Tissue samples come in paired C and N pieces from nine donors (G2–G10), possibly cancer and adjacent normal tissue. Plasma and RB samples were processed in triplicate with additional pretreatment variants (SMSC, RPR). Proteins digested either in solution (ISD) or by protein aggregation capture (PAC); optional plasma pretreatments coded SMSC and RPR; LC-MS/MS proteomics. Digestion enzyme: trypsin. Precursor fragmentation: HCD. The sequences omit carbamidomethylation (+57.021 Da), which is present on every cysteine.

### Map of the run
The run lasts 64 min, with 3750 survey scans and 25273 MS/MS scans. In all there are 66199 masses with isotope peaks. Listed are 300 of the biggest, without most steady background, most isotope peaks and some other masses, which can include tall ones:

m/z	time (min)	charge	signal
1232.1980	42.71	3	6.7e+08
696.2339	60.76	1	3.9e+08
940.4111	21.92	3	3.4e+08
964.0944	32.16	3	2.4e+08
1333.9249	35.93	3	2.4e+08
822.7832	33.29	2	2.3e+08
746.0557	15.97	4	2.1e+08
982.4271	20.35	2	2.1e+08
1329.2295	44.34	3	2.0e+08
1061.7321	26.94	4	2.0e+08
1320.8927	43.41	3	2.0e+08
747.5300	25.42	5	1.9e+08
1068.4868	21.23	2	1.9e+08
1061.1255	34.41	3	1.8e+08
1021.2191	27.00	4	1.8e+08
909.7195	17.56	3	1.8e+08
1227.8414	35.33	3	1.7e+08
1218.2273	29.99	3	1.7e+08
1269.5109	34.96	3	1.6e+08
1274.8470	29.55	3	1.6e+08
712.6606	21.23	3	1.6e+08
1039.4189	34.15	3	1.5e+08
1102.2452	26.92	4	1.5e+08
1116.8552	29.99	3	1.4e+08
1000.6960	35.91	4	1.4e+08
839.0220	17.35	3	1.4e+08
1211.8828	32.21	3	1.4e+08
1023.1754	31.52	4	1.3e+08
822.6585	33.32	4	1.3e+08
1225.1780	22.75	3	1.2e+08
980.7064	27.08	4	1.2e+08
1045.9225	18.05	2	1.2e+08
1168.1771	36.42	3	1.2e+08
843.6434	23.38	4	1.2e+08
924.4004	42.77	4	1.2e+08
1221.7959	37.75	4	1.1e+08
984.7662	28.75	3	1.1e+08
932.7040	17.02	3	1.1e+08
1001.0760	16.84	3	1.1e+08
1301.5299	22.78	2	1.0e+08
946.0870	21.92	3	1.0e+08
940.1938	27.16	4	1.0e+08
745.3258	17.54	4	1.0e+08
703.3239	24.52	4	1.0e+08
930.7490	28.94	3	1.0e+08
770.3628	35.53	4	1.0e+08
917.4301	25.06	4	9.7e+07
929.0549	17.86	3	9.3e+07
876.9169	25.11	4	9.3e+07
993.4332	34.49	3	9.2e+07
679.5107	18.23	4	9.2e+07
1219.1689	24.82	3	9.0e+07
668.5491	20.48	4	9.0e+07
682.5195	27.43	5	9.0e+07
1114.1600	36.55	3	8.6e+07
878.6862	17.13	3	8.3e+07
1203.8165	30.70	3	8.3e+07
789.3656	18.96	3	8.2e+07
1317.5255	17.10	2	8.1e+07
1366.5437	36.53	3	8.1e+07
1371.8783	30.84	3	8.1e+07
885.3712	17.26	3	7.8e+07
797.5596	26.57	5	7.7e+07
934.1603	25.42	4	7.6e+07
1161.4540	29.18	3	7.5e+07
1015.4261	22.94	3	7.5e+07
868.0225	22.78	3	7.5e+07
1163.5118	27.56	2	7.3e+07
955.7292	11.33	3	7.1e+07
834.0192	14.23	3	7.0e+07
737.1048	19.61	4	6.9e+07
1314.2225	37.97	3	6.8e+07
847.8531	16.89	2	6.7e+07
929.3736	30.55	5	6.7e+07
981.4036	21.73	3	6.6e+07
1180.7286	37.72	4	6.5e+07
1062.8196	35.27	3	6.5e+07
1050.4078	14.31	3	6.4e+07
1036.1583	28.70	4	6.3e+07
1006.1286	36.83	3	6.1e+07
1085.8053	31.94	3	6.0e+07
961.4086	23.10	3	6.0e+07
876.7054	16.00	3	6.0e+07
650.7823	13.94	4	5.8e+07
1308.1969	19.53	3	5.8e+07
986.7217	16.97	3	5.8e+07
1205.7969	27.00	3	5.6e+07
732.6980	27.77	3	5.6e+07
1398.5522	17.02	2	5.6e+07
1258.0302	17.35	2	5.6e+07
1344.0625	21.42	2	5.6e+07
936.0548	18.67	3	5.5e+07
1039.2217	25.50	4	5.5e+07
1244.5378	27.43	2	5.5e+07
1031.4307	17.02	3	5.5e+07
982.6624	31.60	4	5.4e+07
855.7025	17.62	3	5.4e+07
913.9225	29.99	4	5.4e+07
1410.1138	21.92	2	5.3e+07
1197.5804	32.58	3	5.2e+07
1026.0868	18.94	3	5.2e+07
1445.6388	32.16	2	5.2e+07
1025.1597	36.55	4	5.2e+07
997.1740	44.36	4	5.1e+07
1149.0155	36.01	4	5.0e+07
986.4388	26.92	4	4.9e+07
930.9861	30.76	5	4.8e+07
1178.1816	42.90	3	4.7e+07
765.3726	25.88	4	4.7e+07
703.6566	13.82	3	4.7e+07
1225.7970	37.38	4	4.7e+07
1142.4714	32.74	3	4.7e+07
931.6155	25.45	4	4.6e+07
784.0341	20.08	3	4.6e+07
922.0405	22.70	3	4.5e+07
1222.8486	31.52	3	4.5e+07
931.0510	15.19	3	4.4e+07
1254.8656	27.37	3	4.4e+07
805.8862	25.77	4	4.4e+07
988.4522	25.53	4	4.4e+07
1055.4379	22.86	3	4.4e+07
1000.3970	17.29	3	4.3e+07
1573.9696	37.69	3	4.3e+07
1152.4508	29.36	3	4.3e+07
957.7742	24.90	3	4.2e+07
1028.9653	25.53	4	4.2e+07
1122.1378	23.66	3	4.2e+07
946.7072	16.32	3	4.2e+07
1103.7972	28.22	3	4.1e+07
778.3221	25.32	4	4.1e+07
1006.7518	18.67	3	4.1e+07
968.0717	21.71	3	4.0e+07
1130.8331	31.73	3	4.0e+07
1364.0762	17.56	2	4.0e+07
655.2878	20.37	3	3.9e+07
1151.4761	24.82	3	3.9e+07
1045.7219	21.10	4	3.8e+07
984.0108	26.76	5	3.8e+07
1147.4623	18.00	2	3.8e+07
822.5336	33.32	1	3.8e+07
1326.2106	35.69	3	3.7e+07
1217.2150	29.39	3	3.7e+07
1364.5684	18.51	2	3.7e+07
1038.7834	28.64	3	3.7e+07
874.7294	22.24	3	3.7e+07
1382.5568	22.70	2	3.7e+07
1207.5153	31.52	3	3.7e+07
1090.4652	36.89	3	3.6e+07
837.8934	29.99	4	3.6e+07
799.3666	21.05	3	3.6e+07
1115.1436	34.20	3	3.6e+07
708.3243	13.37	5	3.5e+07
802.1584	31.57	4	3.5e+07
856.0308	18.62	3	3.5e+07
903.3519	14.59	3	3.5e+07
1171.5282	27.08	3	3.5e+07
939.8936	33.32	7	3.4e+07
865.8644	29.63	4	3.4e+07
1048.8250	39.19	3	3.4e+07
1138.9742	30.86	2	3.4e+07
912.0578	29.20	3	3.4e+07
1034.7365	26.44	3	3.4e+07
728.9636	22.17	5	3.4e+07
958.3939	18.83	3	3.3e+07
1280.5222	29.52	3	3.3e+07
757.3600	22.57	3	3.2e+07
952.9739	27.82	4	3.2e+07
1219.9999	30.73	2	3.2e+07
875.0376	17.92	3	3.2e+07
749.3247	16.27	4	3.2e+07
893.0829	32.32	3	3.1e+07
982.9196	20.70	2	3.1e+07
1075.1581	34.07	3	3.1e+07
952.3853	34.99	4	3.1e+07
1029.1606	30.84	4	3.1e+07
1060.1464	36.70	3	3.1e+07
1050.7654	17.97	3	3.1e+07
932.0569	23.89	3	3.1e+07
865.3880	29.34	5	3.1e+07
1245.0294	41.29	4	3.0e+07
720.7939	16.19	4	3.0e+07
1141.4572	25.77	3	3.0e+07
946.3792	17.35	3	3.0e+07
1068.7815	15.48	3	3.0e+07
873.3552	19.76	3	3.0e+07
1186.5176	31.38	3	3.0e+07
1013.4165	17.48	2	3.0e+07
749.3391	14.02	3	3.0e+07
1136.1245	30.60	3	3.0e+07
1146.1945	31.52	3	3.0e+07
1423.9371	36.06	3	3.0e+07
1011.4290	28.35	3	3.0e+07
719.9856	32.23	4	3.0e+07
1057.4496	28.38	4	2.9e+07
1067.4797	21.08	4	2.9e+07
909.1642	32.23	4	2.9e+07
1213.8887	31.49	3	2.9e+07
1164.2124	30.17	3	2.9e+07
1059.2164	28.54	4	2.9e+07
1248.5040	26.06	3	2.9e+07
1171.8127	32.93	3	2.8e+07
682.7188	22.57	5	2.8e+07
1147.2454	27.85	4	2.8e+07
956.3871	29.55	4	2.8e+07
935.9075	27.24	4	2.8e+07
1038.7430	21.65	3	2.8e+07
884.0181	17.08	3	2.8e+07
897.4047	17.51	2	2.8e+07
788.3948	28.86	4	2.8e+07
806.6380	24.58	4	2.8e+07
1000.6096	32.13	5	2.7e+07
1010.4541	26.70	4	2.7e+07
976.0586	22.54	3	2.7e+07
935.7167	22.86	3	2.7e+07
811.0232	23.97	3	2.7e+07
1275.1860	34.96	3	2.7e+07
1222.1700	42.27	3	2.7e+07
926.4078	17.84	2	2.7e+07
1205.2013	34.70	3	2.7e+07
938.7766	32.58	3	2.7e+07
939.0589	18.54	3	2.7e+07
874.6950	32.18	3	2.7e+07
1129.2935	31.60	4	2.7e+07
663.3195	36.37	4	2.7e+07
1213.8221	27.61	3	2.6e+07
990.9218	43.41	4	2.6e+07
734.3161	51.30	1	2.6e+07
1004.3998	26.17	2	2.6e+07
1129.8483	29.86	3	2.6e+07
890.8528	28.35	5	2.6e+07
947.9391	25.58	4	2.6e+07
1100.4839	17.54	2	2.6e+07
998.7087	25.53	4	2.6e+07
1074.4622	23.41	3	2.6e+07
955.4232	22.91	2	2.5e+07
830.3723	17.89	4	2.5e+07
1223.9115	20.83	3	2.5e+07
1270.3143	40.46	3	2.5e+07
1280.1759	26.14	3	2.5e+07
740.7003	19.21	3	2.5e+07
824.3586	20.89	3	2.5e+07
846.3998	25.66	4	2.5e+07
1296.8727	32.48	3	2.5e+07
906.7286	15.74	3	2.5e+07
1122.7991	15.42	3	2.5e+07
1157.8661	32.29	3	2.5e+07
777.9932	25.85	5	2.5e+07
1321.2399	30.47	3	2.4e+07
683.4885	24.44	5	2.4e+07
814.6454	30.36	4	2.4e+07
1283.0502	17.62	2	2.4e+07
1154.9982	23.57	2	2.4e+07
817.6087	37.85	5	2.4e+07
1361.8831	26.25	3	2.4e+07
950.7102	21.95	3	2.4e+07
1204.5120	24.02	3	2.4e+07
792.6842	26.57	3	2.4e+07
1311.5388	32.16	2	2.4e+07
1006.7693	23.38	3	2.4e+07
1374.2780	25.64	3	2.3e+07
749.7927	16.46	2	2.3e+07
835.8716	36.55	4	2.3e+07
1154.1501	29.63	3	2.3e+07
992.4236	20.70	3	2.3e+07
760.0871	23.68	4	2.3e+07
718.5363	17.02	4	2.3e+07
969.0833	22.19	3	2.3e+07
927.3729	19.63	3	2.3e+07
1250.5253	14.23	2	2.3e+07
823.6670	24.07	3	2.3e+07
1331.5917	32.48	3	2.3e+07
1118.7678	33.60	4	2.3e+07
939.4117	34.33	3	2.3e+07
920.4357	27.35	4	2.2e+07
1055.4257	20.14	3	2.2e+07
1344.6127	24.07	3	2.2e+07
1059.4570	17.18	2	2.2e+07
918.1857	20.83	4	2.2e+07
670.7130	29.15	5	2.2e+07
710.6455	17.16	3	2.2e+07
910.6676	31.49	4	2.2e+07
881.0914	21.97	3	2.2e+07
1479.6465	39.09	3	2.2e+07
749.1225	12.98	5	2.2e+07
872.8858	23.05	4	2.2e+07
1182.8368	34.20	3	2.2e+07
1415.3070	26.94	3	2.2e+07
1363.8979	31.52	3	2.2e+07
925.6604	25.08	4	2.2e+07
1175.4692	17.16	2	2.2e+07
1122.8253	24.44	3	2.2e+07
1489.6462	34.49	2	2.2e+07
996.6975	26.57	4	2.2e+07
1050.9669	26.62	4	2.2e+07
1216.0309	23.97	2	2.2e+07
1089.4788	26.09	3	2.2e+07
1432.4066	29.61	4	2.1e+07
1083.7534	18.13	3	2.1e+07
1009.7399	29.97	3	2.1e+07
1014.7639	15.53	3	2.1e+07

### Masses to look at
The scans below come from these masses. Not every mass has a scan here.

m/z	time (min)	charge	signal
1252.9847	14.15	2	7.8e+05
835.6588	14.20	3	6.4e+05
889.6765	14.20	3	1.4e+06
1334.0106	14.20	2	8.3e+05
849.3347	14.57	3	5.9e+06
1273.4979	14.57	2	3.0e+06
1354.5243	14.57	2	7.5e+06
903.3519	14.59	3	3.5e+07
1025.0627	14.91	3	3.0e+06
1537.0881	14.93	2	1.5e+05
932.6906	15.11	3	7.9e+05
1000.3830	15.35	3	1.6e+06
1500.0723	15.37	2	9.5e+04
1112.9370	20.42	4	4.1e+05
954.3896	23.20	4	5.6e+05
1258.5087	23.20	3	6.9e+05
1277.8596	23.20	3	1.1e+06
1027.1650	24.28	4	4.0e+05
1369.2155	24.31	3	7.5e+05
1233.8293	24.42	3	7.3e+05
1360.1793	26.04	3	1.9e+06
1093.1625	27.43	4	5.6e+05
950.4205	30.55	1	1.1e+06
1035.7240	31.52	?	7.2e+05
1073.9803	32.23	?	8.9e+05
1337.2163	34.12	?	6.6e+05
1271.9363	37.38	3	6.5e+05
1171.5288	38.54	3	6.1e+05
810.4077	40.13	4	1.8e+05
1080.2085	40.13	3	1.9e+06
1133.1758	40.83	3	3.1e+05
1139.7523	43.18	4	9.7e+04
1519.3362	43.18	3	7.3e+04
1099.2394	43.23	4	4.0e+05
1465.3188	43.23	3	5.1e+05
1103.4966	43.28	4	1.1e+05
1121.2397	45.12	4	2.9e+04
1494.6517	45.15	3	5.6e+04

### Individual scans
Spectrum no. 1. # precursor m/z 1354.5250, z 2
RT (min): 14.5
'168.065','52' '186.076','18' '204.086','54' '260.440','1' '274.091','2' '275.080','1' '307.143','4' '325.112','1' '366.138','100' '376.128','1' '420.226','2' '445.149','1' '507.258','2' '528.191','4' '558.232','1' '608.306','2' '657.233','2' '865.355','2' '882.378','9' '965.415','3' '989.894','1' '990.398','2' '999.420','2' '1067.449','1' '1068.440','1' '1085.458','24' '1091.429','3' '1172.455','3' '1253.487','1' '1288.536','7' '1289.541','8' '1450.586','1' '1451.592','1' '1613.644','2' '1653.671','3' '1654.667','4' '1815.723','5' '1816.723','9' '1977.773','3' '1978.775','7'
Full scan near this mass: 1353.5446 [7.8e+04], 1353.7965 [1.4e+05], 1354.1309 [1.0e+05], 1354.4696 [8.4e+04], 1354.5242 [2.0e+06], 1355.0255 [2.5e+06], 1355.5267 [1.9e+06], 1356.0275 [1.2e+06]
Peak annotations: 307.14 y2; 420.23 y3; 507.26 y4; 608.31 y5; 275.08 b2; 376.13 b3; 445.15 b4-H2O; 558.23 b5-H2O; 168.07 HexNAc-2H2O oxonium; 186.08 HexNAc-H2O oxonium; 204.09 HexNAc oxonium; 366.14 HexHexNAc oxonium; 528.19 Hex2HexNAc oxonium; 882.38 Y0; 1085.46 Y1; 1288.54 Y2; 1450.59 Y3; 1289.54 Y2 iso1; 1451.59 Y3 iso1
Possible sequences: {"CNTSLCK carrying about 1826 Da of N-glycan of unsettled composition": "very likely, 90%"}

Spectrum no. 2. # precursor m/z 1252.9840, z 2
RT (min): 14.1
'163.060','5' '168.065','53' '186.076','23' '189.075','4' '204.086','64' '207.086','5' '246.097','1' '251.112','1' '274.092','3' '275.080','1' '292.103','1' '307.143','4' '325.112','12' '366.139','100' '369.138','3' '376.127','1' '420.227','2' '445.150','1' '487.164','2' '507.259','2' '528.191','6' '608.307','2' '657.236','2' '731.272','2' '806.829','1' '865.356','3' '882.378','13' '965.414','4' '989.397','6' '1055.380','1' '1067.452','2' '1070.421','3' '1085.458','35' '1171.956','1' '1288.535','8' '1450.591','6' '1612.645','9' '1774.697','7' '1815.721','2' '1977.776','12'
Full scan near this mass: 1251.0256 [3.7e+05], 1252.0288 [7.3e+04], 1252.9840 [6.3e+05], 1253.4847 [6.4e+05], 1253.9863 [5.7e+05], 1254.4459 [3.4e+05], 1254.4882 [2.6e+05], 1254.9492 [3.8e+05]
Peak annotations: 307.14 y2; 420.23 y3; 507.26 y4; 608.31 y5; 275.08 b2; 376.13 b3; 445.15 b4-H2O; 168.07 HexNAc-2H2O oxonium; 186.08 HexNAc-H2O oxonium; 204.09 HexNAc oxonium; 366.14 HexHexNAc oxonium; 528.19 Hex2HexNAc oxonium; 806.83 Y4^2; 882.38 Y0; 1085.46 Y1; 1288.54 Y2; 1450.59 Y3; 1612.65 Y4; 1774.70 Y5
Possible sequences: {"CNTSLCK carrying about 1623 Da of N-glycan of unsettled composition": "very likely, 90%"}

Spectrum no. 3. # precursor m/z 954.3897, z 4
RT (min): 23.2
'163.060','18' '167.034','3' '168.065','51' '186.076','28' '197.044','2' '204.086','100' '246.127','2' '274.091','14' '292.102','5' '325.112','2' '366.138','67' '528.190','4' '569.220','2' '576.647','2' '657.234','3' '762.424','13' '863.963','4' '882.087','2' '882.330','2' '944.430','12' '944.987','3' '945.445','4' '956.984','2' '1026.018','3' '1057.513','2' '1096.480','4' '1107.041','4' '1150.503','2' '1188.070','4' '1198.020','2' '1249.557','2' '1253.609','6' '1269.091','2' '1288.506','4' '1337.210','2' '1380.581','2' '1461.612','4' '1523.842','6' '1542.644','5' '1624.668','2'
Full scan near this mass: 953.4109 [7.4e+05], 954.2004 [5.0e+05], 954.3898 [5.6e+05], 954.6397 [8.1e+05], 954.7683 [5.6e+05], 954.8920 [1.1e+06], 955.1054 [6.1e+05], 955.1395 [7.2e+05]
Peak annotations: none made
Possible sequences: no reliable match

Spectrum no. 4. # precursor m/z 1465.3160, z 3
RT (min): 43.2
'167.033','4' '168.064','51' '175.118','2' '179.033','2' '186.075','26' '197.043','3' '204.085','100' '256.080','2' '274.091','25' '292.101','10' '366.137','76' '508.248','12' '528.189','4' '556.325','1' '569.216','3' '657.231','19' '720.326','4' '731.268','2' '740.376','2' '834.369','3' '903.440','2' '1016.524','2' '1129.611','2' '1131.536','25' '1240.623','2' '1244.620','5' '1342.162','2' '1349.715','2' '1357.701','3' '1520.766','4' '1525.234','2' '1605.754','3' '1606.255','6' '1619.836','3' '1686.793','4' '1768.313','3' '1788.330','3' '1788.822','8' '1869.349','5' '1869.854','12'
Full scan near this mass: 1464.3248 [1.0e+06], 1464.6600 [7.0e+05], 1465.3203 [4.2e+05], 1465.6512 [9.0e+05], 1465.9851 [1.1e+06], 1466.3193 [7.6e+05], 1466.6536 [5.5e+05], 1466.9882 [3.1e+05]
Peak annotations: 175.12 y1; 508.25 y4; 720.33 y6; 834.37 y7; 1131.54 y10; 1244.62 y11; 1357.70 y12; 1520.77 y13; 1619.84 y14; 740.38 b7-NH3; 903.44 b8-NH3; 1016.52 b9-NH3; 1129.61 b10-NH3; 168.06 HexNAc-2H2O oxonium; 186.08 HexNAc-H2O oxonium; 204.09 HexNAc oxonium; 274.09 NeuAc-H2O oxonium; 292.10 NeuAc oxonium; 366.14 HexHexNAc oxonium; 528.19 Hex2HexNAc oxonium; 657.23 HexHexNAcNeuAc oxonium; 1240.62 Y1^2; 1342.16 Y2^2
Possible sequences: {"LLN(HexNAc5Hex5NeuAc1)TTDVYLLPSLNPDGFER": "very likely, 90%"}

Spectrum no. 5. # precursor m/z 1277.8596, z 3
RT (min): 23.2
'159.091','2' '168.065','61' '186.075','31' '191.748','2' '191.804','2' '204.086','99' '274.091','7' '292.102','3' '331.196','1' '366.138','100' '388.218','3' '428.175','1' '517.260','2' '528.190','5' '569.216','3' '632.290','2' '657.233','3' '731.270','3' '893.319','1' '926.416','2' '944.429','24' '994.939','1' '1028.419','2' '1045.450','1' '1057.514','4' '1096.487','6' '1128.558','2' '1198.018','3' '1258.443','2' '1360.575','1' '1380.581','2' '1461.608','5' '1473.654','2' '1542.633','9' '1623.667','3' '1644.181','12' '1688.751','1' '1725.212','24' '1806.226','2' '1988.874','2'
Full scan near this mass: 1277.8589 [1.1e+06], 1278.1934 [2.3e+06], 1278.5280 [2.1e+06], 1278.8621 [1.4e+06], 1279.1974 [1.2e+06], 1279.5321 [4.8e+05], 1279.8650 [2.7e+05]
Peak annotations: 331.20 y3; 388.22 y4; 517.26 y5; 632.29 y6; 944.43 y9; 1057.51 y10; 1128.56 y11; 1473.65 y14; 1688.75 y16; 1045.45 b9; 926.42 y9-H2O; 1028.42 b9-NH3; 168.07 HexNAc-2H2O oxonium; 186.08 HexNAc-H2O oxonium; 204.09 HexNAc oxonium; 274.09 NeuAc-H2O oxonium; 292.10 NeuAc oxonium; 366.14 HexHexNAc oxonium; 528.19 Hex2HexNAc oxonium; 657.23 HexHexNAcNeuAc oxonium; 994.94 Y0^2; 1096.49 Y1^2; 1198.02 Y2^2; 1988.87 Y0; 428.18 internal PSQD; 159.09 immonium W
Possible sequences: {"WNNTGCQALPSQDEGPSK carrying about 1841 Da of N-glycan of unsettled composition, taking the precursor as the M+2 isotope peak": "very likely, 90%"}

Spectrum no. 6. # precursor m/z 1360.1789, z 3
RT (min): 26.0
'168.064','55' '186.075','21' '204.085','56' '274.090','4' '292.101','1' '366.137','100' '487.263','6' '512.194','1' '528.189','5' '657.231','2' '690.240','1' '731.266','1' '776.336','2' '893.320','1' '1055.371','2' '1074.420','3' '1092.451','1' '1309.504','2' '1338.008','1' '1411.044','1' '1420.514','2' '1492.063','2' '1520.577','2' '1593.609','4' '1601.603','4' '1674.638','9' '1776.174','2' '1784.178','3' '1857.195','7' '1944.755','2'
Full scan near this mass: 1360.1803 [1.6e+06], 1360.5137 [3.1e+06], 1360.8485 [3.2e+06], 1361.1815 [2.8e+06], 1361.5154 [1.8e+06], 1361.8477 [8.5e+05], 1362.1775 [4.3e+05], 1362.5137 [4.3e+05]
Peak annotations: 487.26 y4; 776.34 y6; 1092.45 y9; 1309.50 y11; 893.32 b9-NH3; 168.06 HexNAc-2H2O oxonium; 186.08 HexNAc-H2O oxonium; 204.09 HexNAc oxonium; 366.14 HexHexNAc oxonium; 512.19 HexHexNAcFuc oxonium; 528.19 Hex2HexNAc oxonium; 1074.42 Y1^2; 1338.01 Y4^2; 1944.76 Y0
Possible sequences: {"GNFSTEGCGCVCEPGWK carrying about 2134 Da of N-glycan of unsettled composition": "very likely, 90%"}

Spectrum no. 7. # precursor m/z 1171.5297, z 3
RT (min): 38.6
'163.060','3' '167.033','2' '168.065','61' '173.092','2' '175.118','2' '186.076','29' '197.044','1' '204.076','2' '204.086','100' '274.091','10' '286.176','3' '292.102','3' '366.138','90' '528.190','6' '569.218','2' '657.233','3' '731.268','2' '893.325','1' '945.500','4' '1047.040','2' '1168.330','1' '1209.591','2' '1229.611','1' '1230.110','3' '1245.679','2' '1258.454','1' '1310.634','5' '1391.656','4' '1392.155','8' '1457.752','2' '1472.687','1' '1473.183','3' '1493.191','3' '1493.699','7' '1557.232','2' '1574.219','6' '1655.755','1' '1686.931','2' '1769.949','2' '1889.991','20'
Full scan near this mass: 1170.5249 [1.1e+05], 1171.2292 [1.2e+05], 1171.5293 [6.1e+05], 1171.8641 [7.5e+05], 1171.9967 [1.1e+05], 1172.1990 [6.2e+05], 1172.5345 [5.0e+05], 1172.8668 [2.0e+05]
Peak annotations: 175.12 y1; 173.09 b2; 286.18 b3; 168.07 HexNAc-2H2O oxonium; 186.08 HexNAc-H2O oxonium; 204.09 HexNAc oxonium; 366.14 HexHexNAc oxonium; 528.19 Hex2HexNAc oxonium; 945.50 Y1^2; 1047.04 Y2^2; 1686.93 Y0; 1889.99 Y1
Possible sequences: {"TALFPDLLAQGNASLR carrying about 1826 Da of N-glycan of unsettled composition": "very likely, 90%"}

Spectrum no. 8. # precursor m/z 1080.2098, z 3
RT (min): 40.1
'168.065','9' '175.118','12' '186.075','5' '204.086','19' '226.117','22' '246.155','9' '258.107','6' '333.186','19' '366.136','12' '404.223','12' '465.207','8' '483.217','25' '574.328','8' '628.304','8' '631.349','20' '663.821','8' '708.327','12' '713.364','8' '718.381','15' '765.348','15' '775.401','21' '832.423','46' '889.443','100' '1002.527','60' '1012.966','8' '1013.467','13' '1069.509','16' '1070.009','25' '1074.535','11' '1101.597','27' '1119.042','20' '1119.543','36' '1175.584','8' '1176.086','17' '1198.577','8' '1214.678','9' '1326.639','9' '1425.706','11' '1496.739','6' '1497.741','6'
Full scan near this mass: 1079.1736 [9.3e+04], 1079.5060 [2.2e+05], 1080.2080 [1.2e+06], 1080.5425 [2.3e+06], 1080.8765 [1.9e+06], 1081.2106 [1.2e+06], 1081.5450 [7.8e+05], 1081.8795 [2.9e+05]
Peak annotations: 175.12 y1; 246.16 y2; 333.19 y3; 404.22 y4; 574.33 y6; 631.35 y7; 718.38 y8; 775.40 y9; 832.42 y10; 889.44 y11; 1002.53 y12; 1101.60 y13; 1214.68 y14; 258.11 b2; 483.22 b4; 708.33 b6; 765.35 b7; 1198.58 b12; 1326.64 b14; 1425.71 b15; 1496.74 b16; 465.21 b4-H2O; 1074.54 prec-NH3^3; 226.12 internal PQ; 1497.74 b16 iso1
Possible sequences: {"QEPQPQGPPPAAGAVASYDYLVIGGGSGGLASAR": "near certain, 99%"}

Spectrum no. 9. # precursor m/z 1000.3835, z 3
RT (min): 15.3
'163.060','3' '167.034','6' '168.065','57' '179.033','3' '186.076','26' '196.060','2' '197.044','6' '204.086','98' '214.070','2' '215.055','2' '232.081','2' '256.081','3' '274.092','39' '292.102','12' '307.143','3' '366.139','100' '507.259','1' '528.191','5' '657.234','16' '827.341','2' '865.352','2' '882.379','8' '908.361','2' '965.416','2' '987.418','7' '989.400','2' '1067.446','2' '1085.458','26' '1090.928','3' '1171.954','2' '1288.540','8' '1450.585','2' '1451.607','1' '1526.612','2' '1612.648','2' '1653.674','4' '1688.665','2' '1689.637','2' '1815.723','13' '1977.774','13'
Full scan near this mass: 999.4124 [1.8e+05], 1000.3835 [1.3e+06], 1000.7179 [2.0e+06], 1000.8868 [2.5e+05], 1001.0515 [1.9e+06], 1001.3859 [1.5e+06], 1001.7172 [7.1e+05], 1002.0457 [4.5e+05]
Peak annotations: 307.14 y2; 507.26 y4; 168.07 HexNAc-2H2O oxonium; 186.08 HexNAc-H2O oxonium; 204.09 HexNAc oxonium; 274.09 NeuAc-H2O oxonium; 292.10 NeuAc oxonium; 366.14 HexHexNAc oxonium; 528.19 Hex2HexNAc oxonium; 657.23 HexHexNAcNeuAc oxonium; 882.38 Y0; 1085.46 Y1; 1288.54 Y2; 1450.59 Y3; 1612.65 Y4
Possible sequences: {"CN(HexNAc5Hex5NeuAc1)TSLCK": "very likely, 90%"}

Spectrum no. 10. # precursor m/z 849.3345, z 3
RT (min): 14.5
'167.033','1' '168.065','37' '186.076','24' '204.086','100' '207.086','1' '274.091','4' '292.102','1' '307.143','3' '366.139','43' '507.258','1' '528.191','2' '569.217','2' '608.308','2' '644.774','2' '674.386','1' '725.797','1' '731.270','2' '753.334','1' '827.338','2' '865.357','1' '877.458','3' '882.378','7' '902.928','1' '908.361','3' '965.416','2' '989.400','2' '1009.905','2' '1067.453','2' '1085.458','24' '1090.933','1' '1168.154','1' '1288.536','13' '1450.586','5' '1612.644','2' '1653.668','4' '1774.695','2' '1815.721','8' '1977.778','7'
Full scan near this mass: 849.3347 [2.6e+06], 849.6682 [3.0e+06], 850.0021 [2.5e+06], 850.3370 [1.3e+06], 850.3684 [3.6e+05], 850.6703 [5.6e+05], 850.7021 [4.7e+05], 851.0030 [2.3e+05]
Peak annotations: 307.14 y2; 507.26 y4; 608.31 y5; 168.07 HexNAc-2H2O oxonium; 186.08 HexNAc-H2O oxonium; 204.09 HexNAc oxonium; 366.14 HexHexNAc oxonium; 528.19 Hex2HexNAc oxonium; 644.77 Y2^2; 725.80 Y3^2; 882.38 Y0; 1085.46 Y1; 1288.54 Y2; 1450.59 Y3; 1612.64 Y4; 1774.70 Y5
Possible sequences: {"CNTSLCK with an N-glycan of about 1664 Da, composition not settled": "very likely, 90%"}

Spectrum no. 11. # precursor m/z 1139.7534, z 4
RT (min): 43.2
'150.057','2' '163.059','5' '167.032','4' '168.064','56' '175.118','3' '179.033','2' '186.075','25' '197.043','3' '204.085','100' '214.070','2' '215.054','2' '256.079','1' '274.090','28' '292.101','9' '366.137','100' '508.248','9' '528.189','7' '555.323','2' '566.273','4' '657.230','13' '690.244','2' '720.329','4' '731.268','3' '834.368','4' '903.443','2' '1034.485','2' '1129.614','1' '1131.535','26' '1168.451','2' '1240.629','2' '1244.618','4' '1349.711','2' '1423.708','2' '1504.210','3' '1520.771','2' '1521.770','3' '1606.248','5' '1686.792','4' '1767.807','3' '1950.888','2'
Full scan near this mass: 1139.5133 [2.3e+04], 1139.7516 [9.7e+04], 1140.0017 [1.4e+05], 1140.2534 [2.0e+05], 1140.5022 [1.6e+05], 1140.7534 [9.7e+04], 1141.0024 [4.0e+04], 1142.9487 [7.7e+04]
Peak annotations: 175.12 y1; 508.25 y4; 720.33 y6; 834.37 y7; 1034.49 y9; 1131.54 y10; 566.27 y10^2; 1244.62 y11; 1520.77 y13; 903.44 b8-NH3; 1129.61 b10-NH3; 168.06 HexNAc-2H2O oxonium; 186.08 HexNAc-H2O oxonium; 204.09 HexNAc oxonium; 274.09 NeuAc-H2O oxonium; 292.10 NeuAc oxonium; 366.14 HexHexNAc oxonium; 528.19 Hex2HexNAc oxonium; 657.23 HexHexNAcNeuAc oxonium; 1240.63 Y1^2; 1504.21 Y4^2; 1521.77 y13 iso1
Possible sequences: {"LLN(HexNAc5Hex6NeuAc1)TTDVYLLPSLNPDGFER": "very likely, 90%"}

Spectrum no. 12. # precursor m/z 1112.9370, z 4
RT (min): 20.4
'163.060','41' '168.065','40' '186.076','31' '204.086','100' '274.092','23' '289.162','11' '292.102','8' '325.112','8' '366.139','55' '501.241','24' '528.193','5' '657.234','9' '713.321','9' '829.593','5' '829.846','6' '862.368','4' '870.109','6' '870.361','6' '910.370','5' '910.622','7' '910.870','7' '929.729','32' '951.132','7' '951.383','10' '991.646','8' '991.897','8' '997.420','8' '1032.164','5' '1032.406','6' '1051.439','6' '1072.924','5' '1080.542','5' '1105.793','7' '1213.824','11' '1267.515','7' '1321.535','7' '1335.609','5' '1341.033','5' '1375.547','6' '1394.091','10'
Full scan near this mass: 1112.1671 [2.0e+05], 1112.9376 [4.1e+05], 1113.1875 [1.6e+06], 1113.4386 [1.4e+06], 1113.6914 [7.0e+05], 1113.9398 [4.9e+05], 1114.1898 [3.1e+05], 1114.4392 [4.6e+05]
Peak annotations: none made
Possible sequences: no reliable match

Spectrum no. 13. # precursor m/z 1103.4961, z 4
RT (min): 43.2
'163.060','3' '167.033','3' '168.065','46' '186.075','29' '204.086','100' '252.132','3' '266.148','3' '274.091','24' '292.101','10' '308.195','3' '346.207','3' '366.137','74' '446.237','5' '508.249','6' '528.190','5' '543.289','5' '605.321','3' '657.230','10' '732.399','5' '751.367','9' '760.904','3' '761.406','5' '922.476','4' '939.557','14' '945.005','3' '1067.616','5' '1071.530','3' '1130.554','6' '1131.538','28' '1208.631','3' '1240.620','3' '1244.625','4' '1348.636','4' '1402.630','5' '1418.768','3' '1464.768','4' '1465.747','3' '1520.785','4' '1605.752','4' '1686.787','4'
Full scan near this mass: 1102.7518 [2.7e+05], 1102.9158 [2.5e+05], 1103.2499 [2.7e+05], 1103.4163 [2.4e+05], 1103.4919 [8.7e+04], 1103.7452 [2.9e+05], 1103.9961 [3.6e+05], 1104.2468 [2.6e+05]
Peak annotations: none made
Possible sequences: no reliable match

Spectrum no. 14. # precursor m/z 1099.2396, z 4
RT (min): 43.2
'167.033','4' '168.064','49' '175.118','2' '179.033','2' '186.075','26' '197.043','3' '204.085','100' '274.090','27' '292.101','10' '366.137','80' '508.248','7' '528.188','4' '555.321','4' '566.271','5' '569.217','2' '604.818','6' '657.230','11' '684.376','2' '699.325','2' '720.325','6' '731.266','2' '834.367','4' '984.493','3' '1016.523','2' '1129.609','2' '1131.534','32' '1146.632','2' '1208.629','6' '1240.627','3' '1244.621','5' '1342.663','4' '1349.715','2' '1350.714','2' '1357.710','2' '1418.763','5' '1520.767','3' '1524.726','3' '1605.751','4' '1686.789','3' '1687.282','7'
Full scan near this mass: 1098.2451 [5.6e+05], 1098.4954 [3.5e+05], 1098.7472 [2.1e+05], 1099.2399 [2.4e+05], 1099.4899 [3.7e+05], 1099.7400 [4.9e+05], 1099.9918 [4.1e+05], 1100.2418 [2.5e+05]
Peak annotations: none made
Possible sequences: not identified

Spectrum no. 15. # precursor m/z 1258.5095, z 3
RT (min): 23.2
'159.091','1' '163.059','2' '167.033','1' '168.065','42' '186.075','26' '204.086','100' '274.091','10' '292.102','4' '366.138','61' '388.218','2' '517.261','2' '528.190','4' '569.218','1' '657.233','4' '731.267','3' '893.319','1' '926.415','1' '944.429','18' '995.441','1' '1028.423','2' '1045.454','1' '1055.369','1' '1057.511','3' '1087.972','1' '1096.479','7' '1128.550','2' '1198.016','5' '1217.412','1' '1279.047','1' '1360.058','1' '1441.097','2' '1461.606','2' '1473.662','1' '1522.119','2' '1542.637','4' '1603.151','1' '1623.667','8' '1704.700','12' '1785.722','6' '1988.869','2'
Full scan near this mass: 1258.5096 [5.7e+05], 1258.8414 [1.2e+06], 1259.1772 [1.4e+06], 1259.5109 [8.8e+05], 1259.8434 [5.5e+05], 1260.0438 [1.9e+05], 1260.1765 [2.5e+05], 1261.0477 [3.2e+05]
Peak annotations: 388.22 y4; 517.26 y5; 944.43 y9; 1057.51 y10; 1128.55 y11; 1473.66 y14; 1045.45 b9; 926.42 y9-H2O; 1028.42 b9-NH3; 168.07 HexNAc-2H2O oxonium; 186.08 HexNAc-H2O oxonium; 204.09 HexNAc oxonium; 366.14 HexHexNAc oxonium; 528.19 Hex2HexNAc oxonium; 1096.48 Y1^2; 1198.02 Y2^2; 1279.05 Y3^2; 1360.06 Y4^2; 1441.10 Y5^2; 1988.87 Y0; 159.09 immonium W
Possible sequences: {"WNNTGCQALPSQDEGPSK, glycosylated (about 1785 Da of glycan, composition uncertain)": "very likely, 90%"}

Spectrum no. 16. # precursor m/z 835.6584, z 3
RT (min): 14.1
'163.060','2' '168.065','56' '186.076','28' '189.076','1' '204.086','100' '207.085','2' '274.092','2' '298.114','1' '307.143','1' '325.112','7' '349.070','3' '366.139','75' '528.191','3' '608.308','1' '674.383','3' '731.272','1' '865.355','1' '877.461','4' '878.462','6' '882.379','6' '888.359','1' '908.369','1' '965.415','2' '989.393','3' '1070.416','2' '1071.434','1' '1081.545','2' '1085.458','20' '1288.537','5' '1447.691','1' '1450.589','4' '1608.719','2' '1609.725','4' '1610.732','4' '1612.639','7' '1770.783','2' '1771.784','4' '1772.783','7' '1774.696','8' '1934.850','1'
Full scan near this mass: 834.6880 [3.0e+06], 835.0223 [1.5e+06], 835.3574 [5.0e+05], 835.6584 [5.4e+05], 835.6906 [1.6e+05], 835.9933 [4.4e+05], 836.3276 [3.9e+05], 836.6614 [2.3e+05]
Peak annotations: 307.14 y2; 608.31 y5; 168.07 HexNAc-2H2O oxonium; 186.08 HexNAc-H2O oxonium; 204.09 HexNAc oxonium; 366.14 HexHexNAc oxonium; 528.19 Hex2HexNAc oxonium; 882.38 Y0; 1085.46 Y1; 1288.54 Y2; 1450.59 Y3; 1612.64 Y4; 1774.70 Y5
Possible sequences: {"CNTSLCK carrying about 1623 Da of N-glycan of unsettled composition": "very likely, 90%"}

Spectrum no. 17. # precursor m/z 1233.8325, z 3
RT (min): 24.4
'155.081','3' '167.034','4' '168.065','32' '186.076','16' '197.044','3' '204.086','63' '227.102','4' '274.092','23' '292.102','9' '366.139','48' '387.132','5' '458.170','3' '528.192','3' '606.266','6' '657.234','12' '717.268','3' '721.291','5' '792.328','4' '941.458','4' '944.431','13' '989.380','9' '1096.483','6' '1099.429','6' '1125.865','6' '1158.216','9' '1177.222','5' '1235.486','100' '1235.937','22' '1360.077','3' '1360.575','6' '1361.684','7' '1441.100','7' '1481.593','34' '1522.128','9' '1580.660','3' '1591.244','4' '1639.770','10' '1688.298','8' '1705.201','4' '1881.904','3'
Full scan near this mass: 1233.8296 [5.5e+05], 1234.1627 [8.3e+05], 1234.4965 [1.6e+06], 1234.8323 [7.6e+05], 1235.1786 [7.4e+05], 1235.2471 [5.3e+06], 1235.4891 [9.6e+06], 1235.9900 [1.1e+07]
Peak annotations: none made
Possible sequences: no peptide assigned

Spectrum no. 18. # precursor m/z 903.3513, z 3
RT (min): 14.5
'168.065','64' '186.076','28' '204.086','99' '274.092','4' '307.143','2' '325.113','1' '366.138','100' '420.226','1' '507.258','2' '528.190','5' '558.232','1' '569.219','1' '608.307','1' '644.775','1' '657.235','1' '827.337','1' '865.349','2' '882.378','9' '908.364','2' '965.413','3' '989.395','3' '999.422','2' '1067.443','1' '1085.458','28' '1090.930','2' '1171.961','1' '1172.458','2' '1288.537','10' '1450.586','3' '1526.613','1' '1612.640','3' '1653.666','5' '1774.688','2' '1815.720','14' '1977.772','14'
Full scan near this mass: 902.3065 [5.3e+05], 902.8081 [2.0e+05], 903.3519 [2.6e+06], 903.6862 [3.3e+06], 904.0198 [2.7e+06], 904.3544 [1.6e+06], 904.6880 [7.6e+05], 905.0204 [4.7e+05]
Peak annotations: 307.14 y2; 420.23 y3; 507.26 y4; 608.31 y5; 558.23 b5-H2O; 168.07 HexNAc-2H2O oxonium; 186.08 HexNAc-H2O oxonium; 204.09 HexNAc oxonium; 366.14 HexHexNAc oxonium; 528.19 Hex2HexNAc oxonium; 644.78 Y2^2; 882.38 Y0; 1085.46 Y1; 1288.54 Y2; 1450.59 Y3; 1612.64 Y4; 1774.69 Y5
Possible sequences: {"CN(HexNAc5Hex5)TSLCK": "very likely, 90%"}

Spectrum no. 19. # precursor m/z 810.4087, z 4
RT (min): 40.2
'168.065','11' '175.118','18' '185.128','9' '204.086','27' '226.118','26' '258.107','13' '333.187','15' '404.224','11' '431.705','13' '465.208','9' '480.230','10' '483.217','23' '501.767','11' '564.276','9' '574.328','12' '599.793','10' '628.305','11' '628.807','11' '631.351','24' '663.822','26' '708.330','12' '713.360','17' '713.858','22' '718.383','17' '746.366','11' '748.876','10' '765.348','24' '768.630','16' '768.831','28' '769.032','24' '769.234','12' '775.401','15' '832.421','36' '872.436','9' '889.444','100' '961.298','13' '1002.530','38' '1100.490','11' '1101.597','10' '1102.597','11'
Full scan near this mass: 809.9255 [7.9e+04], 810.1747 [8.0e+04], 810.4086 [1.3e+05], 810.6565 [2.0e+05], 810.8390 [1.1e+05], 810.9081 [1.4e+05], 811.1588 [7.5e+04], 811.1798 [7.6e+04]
The same neutral mass as scan 8, in a different charge state and at about the same time. The peaks in common include that scan's y6, y7, y8, y9, y10, y11, y12 and y13.
Peak annotations: 175.12 y1; 333.19 y3; 404.22 y4; 574.33 y6; 631.35 y7; 718.38 y8; 775.40 y9; 832.42 y10; 889.44 y11; 1002.53 y12; 501.77 y12^2; 1101.60 y13; 258.11 b2; 483.22 b4; 708.33 b6; 765.35 b7; 465.21 b4-H2O; 185.13 internal LA; 226.12 internal PQ; 1102.60 y13 iso1
Possible sequences: {"QEPQPQGPPPAAGAVASYDYLVIGGGSGGLASAR": "very likely, 90%"}

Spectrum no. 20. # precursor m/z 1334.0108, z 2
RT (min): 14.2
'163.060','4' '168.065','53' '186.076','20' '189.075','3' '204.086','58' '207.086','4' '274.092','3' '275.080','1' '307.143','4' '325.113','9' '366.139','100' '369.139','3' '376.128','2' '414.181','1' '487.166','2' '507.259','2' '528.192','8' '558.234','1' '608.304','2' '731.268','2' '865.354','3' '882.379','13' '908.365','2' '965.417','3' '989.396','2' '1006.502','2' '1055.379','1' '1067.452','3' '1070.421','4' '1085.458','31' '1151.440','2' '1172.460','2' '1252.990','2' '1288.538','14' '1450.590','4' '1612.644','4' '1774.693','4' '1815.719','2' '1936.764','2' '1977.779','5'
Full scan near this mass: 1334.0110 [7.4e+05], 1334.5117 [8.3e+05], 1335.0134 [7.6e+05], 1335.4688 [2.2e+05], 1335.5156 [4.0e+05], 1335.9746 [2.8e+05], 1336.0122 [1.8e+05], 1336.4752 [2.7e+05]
Peak annotations: 307.14 y2; 507.26 y4; 608.30 y5; 275.08 b2; 376.13 b3; 558.23 b5-H2O; 168.07 HexNAc-2H2O oxonium; 186.08 HexNAc-H2O oxonium; 204.09 HexNAc oxonium; 366.14 HexHexNAc oxonium; 528.19 Hex2HexNAc oxonium; 882.38 Y0; 1085.46 Y1; 1288.54 Y2; 1450.59 Y3; 1612.64 Y4; 1774.69 Y5
Possible sequences: {"CNTSLCK carrying about 1785 Da of N-glycan of unsettled composition": "very likely, 90%"}

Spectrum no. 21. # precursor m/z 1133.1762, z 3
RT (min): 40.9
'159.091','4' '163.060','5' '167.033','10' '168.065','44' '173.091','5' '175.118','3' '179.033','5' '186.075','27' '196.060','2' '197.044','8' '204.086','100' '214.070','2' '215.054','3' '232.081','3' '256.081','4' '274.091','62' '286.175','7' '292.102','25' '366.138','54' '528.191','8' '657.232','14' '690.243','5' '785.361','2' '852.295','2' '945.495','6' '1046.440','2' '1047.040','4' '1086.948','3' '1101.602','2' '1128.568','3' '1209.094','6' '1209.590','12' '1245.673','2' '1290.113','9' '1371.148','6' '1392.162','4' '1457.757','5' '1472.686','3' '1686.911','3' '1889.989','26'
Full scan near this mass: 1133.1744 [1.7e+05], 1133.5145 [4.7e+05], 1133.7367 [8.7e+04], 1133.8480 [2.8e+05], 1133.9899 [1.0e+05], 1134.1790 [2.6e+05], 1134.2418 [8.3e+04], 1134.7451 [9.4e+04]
Peak annotations: 175.12 y1; 173.09 b2; 286.18 b3; 168.07 HexNAc-2H2O oxonium; 186.08 HexNAc-H2O oxonium; 204.09 HexNAc oxonium; 274.09 NeuAc-H2O oxonium; 292.10 NeuAc oxonium; 366.14 HexHexNAc oxonium; 528.19 Hex2HexNAc oxonium; 657.23 HexHexNAcNeuAc oxonium; 945.50 Y1^2; 1047.04 Y2^2; 1209.09 Y4^2; 1290.11 Y5^2; 1686.91 Y0; 1889.99 Y1; 1209.59 Y4^2 iso1
Possible sequences: {"TALFPDLLAQGN(HexNAc3Hex5NeuAc1)ASLR": "very likely, 90%"}

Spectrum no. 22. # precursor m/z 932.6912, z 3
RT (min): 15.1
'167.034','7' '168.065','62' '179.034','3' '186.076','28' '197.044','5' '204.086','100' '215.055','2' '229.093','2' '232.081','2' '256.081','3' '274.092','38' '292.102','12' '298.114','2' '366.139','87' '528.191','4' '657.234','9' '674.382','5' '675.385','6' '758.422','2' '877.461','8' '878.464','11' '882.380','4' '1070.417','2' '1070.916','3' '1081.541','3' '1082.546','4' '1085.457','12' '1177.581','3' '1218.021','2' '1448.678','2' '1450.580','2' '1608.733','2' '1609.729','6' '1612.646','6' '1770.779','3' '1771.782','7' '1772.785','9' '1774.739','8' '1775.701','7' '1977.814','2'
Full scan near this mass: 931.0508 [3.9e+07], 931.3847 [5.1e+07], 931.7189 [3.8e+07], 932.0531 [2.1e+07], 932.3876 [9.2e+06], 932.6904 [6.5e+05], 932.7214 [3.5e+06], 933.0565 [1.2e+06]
Peak annotations: none made
Possible sequences: unassigned

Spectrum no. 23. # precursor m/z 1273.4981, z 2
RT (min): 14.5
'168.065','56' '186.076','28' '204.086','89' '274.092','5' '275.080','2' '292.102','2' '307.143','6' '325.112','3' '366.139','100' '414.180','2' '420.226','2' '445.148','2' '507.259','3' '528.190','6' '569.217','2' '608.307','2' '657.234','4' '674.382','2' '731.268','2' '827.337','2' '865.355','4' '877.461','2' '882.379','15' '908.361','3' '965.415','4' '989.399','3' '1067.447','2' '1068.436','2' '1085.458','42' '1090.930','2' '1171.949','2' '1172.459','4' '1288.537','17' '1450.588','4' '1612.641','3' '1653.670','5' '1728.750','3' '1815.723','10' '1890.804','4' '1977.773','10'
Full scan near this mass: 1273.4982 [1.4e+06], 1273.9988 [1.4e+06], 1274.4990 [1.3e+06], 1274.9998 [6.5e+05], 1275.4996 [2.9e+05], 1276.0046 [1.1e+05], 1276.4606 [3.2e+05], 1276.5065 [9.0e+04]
Peak annotations: 307.14 y2; 420.23 y3; 507.26 y4; 608.31 y5; 275.08 b2; 445.15 b4-H2O; 168.07 HexNAc-2H2O oxonium; 186.08 HexNAc-H2O oxonium; 204.09 HexNAc oxonium; 366.14 HexHexNAc oxonium; 528.19 Hex2HexNAc oxonium; 882.38 Y0; 1085.46 Y1; 1288.54 Y2; 1450.59 Y3; 1612.64 Y4
Possible sequences: {"CNTSLCK, glycosylated (about 1664 Da of glycan, composition uncertain)": "very likely, 90%"}

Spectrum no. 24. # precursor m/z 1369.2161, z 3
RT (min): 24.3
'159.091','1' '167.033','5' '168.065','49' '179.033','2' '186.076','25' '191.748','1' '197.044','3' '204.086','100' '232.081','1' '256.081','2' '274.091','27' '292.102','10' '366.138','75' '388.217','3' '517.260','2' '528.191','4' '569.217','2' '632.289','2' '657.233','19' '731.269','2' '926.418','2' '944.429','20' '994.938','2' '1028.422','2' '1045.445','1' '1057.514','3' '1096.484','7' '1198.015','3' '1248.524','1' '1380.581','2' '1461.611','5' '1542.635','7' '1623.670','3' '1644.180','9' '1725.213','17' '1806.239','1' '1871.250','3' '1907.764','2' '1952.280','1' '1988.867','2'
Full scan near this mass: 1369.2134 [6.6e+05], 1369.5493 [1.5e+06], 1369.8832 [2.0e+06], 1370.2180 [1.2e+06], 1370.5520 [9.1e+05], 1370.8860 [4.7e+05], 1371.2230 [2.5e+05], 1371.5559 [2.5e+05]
Peak annotations: 388.22 y4; 517.26 y5; 632.29 y6; 944.43 y9; 1057.51 y10; 1045.45 b9; 926.42 y9-H2O; 1028.42 b9-NH3; 168.07 HexNAc-2H2O oxonium; 186.08 HexNAc-H2O oxonium; 204.09 HexNAc oxonium; 274.09 NeuAc-H2O oxonium; 292.10 NeuAc oxonium; 366.14 HexHexNAc oxonium; 528.19 Hex2HexNAc oxonium; 657.23 HexHexNAcNeuAc oxonium; 994.94 Y0^2; 1096.48 Y1^2; 1198.02 Y2^2; 1988.87 Y0; 159.09 immonium W
Possible sequences: {"WN(HexNAc5Hex5NeuAc1)NTGCQALPSQDEGPSK": "very likely, 90%"}

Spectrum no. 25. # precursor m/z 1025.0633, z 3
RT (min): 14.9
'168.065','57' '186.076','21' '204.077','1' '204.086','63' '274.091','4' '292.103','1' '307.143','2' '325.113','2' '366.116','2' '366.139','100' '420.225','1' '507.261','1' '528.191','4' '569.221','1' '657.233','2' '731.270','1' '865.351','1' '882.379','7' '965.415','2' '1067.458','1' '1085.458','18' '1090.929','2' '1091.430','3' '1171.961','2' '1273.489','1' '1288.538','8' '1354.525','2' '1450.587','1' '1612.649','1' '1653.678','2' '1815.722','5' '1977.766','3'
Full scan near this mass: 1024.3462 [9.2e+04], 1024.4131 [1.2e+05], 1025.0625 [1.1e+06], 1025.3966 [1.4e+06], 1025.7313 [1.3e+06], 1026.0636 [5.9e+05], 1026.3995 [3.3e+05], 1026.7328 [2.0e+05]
Peak annotations: 307.14 y2; 420.23 y3; 507.26 y4; 168.07 HexNAc-2H2O oxonium; 186.08 HexNAc-H2O oxonium; 204.09 HexNAc oxonium; 366.14 HexHexNAc oxonium; 528.19 Hex2HexNAc oxonium; 882.38 Y0; 1085.46 Y1; 1288.54 Y2; 1450.59 Y3; 1612.65 Y4
Possible sequences: {"CNTSLCK, glycosylated (about 2191 Da of glycan, composition uncertain)": "very likely, 90%"}

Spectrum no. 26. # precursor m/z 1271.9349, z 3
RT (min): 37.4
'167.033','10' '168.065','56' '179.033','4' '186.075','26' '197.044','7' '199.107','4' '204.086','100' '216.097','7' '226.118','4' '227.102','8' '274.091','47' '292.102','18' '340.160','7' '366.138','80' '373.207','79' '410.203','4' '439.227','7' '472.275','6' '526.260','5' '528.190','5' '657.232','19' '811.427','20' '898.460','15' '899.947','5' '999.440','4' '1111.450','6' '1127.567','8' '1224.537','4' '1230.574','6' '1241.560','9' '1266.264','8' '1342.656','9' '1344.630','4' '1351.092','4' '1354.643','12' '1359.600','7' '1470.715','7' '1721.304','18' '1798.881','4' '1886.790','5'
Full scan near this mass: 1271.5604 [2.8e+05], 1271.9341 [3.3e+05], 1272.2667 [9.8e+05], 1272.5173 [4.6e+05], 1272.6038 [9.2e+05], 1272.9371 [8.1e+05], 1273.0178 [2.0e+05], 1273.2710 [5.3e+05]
Peak annotations: 373.21 y3; 472.28 y4; 811.43 y7; 898.46 y8; 1127.57 y10; 1342.66 y12; 1470.72 y13; 1798.88 y16; 899.95 y16^2; 1230.57 y23^2; 999.44 b9; 1241.56 b11; 1354.64 b12; 410.20 b4-NH3; 1111.45 b10-NH3; 1224.54 b11-NH3; 1266.26 prec-NH3^3; 340.16 internal PQN; 439.23 internal PQNV
Possible sequences: {"QQGLEDAEQELLSDDASSVSQIQSQTQSPQNVPEK": "very likely, 90%"}

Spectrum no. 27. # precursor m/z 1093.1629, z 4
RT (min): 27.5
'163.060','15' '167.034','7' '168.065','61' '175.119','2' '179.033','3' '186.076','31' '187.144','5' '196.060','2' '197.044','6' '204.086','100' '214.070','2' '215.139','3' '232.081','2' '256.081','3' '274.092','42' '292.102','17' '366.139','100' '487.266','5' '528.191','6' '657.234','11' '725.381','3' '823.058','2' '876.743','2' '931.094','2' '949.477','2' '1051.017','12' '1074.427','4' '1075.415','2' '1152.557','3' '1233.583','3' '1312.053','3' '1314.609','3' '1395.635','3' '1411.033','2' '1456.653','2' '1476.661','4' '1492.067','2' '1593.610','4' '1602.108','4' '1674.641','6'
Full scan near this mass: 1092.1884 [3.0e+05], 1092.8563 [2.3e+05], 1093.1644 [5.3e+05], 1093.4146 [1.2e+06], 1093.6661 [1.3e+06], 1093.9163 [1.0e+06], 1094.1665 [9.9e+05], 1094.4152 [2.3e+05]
Peak annotations: none made
Possible sequences: unknown

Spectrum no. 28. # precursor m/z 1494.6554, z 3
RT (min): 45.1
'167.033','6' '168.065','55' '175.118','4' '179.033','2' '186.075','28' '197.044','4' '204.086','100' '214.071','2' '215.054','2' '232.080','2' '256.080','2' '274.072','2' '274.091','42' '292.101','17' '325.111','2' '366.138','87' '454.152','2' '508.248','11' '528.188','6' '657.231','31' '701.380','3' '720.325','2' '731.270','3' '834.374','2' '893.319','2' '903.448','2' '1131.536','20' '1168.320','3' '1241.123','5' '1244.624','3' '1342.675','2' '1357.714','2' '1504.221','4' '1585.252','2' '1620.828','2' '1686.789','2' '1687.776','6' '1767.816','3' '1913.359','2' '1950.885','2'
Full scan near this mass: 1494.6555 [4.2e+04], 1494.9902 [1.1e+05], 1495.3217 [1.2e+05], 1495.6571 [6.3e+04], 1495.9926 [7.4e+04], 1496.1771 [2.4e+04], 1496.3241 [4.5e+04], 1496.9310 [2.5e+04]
Peak annotations: 175.12 y1; 508.25 y4; 720.33 y6; 834.37 y7; 1131.54 y10; 1244.62 y11; 1357.71 y12; 903.45 b8-NH3; 168.07 HexNAc-2H2O oxonium; 186.08 HexNAc-H2O oxonium; 204.09 HexNAc oxonium; 274.09 NeuAc-H2O oxonium; 292.10 NeuAc oxonium; 366.14 HexHexNAc oxonium; 528.19 Hex2HexNAc oxonium; 657.23 HexHexNAcNeuAc oxonium; 1504.22 Y4^2; 1585.25 Y5^2
Possible sequences: {"LLNTTDVYLLPSLNPDGFER, glycosylated (about 2205 Da of glycan, composition uncertain)": "very likely, 90%"}

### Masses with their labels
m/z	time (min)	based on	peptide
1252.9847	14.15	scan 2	CNTSLCK carrying about 1623 Da of N-glycan of unsettled composition
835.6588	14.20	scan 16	CNTSLCK, glycosylated (about 1623 Da of glycan, composition uncertain)
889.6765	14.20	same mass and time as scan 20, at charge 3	CNTSLCK carrying about 1785 Da of N-glycan of unsettled composition
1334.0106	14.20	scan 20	CNTSLCK carrying about 1785 Da of N-glycan of unsettled composition
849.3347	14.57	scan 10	CNTSLCK with an N-glycan of about 1664 Da, composition not settled
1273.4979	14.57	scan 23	CNTSLCK plus an N-glycan near 1664 Da; its composition is open
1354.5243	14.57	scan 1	CNTSLCK, glycosylated (about 1826 Da of glycan, composition uncertain)
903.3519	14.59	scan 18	CN(HexNAc5Hex5)TSLCK
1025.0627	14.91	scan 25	CNTSLCK with an N-glycan of about 2191 Da, composition not settled
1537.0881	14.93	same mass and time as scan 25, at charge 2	CNTSLCK plus an N-glycan near 2191 Da; its composition is open
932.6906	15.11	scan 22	unknown
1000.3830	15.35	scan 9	CN(HexNAc5Hex5NeuAc1)TSLCK
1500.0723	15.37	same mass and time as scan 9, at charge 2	CN(HexNAc5Hex5NeuAc1)TSLCK
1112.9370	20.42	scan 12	unknown
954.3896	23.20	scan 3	unknown
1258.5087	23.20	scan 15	WNNTGCQALPSQDEGPSK, glycosylated (about 1785 Da of glycan, composition uncertain)
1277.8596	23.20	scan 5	WNNTGCQALPSQDEGPSK, glycosylated (about 1841 Da of glycan, composition uncertain), taking the precursor as the M+2 isotope peak
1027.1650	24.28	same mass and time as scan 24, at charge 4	WN(HexNAc5Hex5NeuAc1)NTGCQALPSQDEGPSK
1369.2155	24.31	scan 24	WN(HexNAc5Hex5NeuAc1)NTGCQALPSQDEGPSK
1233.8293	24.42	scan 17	unknown
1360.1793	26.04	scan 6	GNFSTEGCGCVCEPGWK, glycosylated (about 2134 Da of glycan, composition uncertain)
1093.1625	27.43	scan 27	unknown
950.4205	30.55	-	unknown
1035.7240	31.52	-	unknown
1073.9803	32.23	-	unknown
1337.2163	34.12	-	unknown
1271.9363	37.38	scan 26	QQGLEDAEQELLSDDASSVSQIQSQTQSPQNVPEK
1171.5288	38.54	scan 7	TALFPDLLAQGNASLR plus an N-glycan near 1826 Da; its composition is open
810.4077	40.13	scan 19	QEPQPQGPPPAAGAVASYDYLVIGGGSGGLASAR
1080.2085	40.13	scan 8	QEPQPQGPPPAAGAVASYDYLVIGGGSGGLASAR
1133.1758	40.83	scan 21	TALFPDLLAQGN(HexNAc3Hex5NeuAc1)ASLR
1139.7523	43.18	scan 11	LLN(HexNAc5Hex6NeuAc1)TTDVYLLPSLNPDGFER
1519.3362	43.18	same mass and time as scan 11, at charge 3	LLN(HexNAc5Hex6NeuAc1)TTDVYLLPSLNPDGFER
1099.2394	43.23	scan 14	unknown
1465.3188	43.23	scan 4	LLN(HexNAc5Hex5NeuAc1)TTDVYLLPSLNPDGFER
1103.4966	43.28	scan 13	unknown
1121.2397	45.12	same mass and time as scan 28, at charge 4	LLNTTDVYLLPSLNPDGFER plus an N-glycan near 2205 Da; its composition is open
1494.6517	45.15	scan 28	LLNTTDVYLLPSLNPDGFER plus an N-glycan near 2205 Da; its composition is open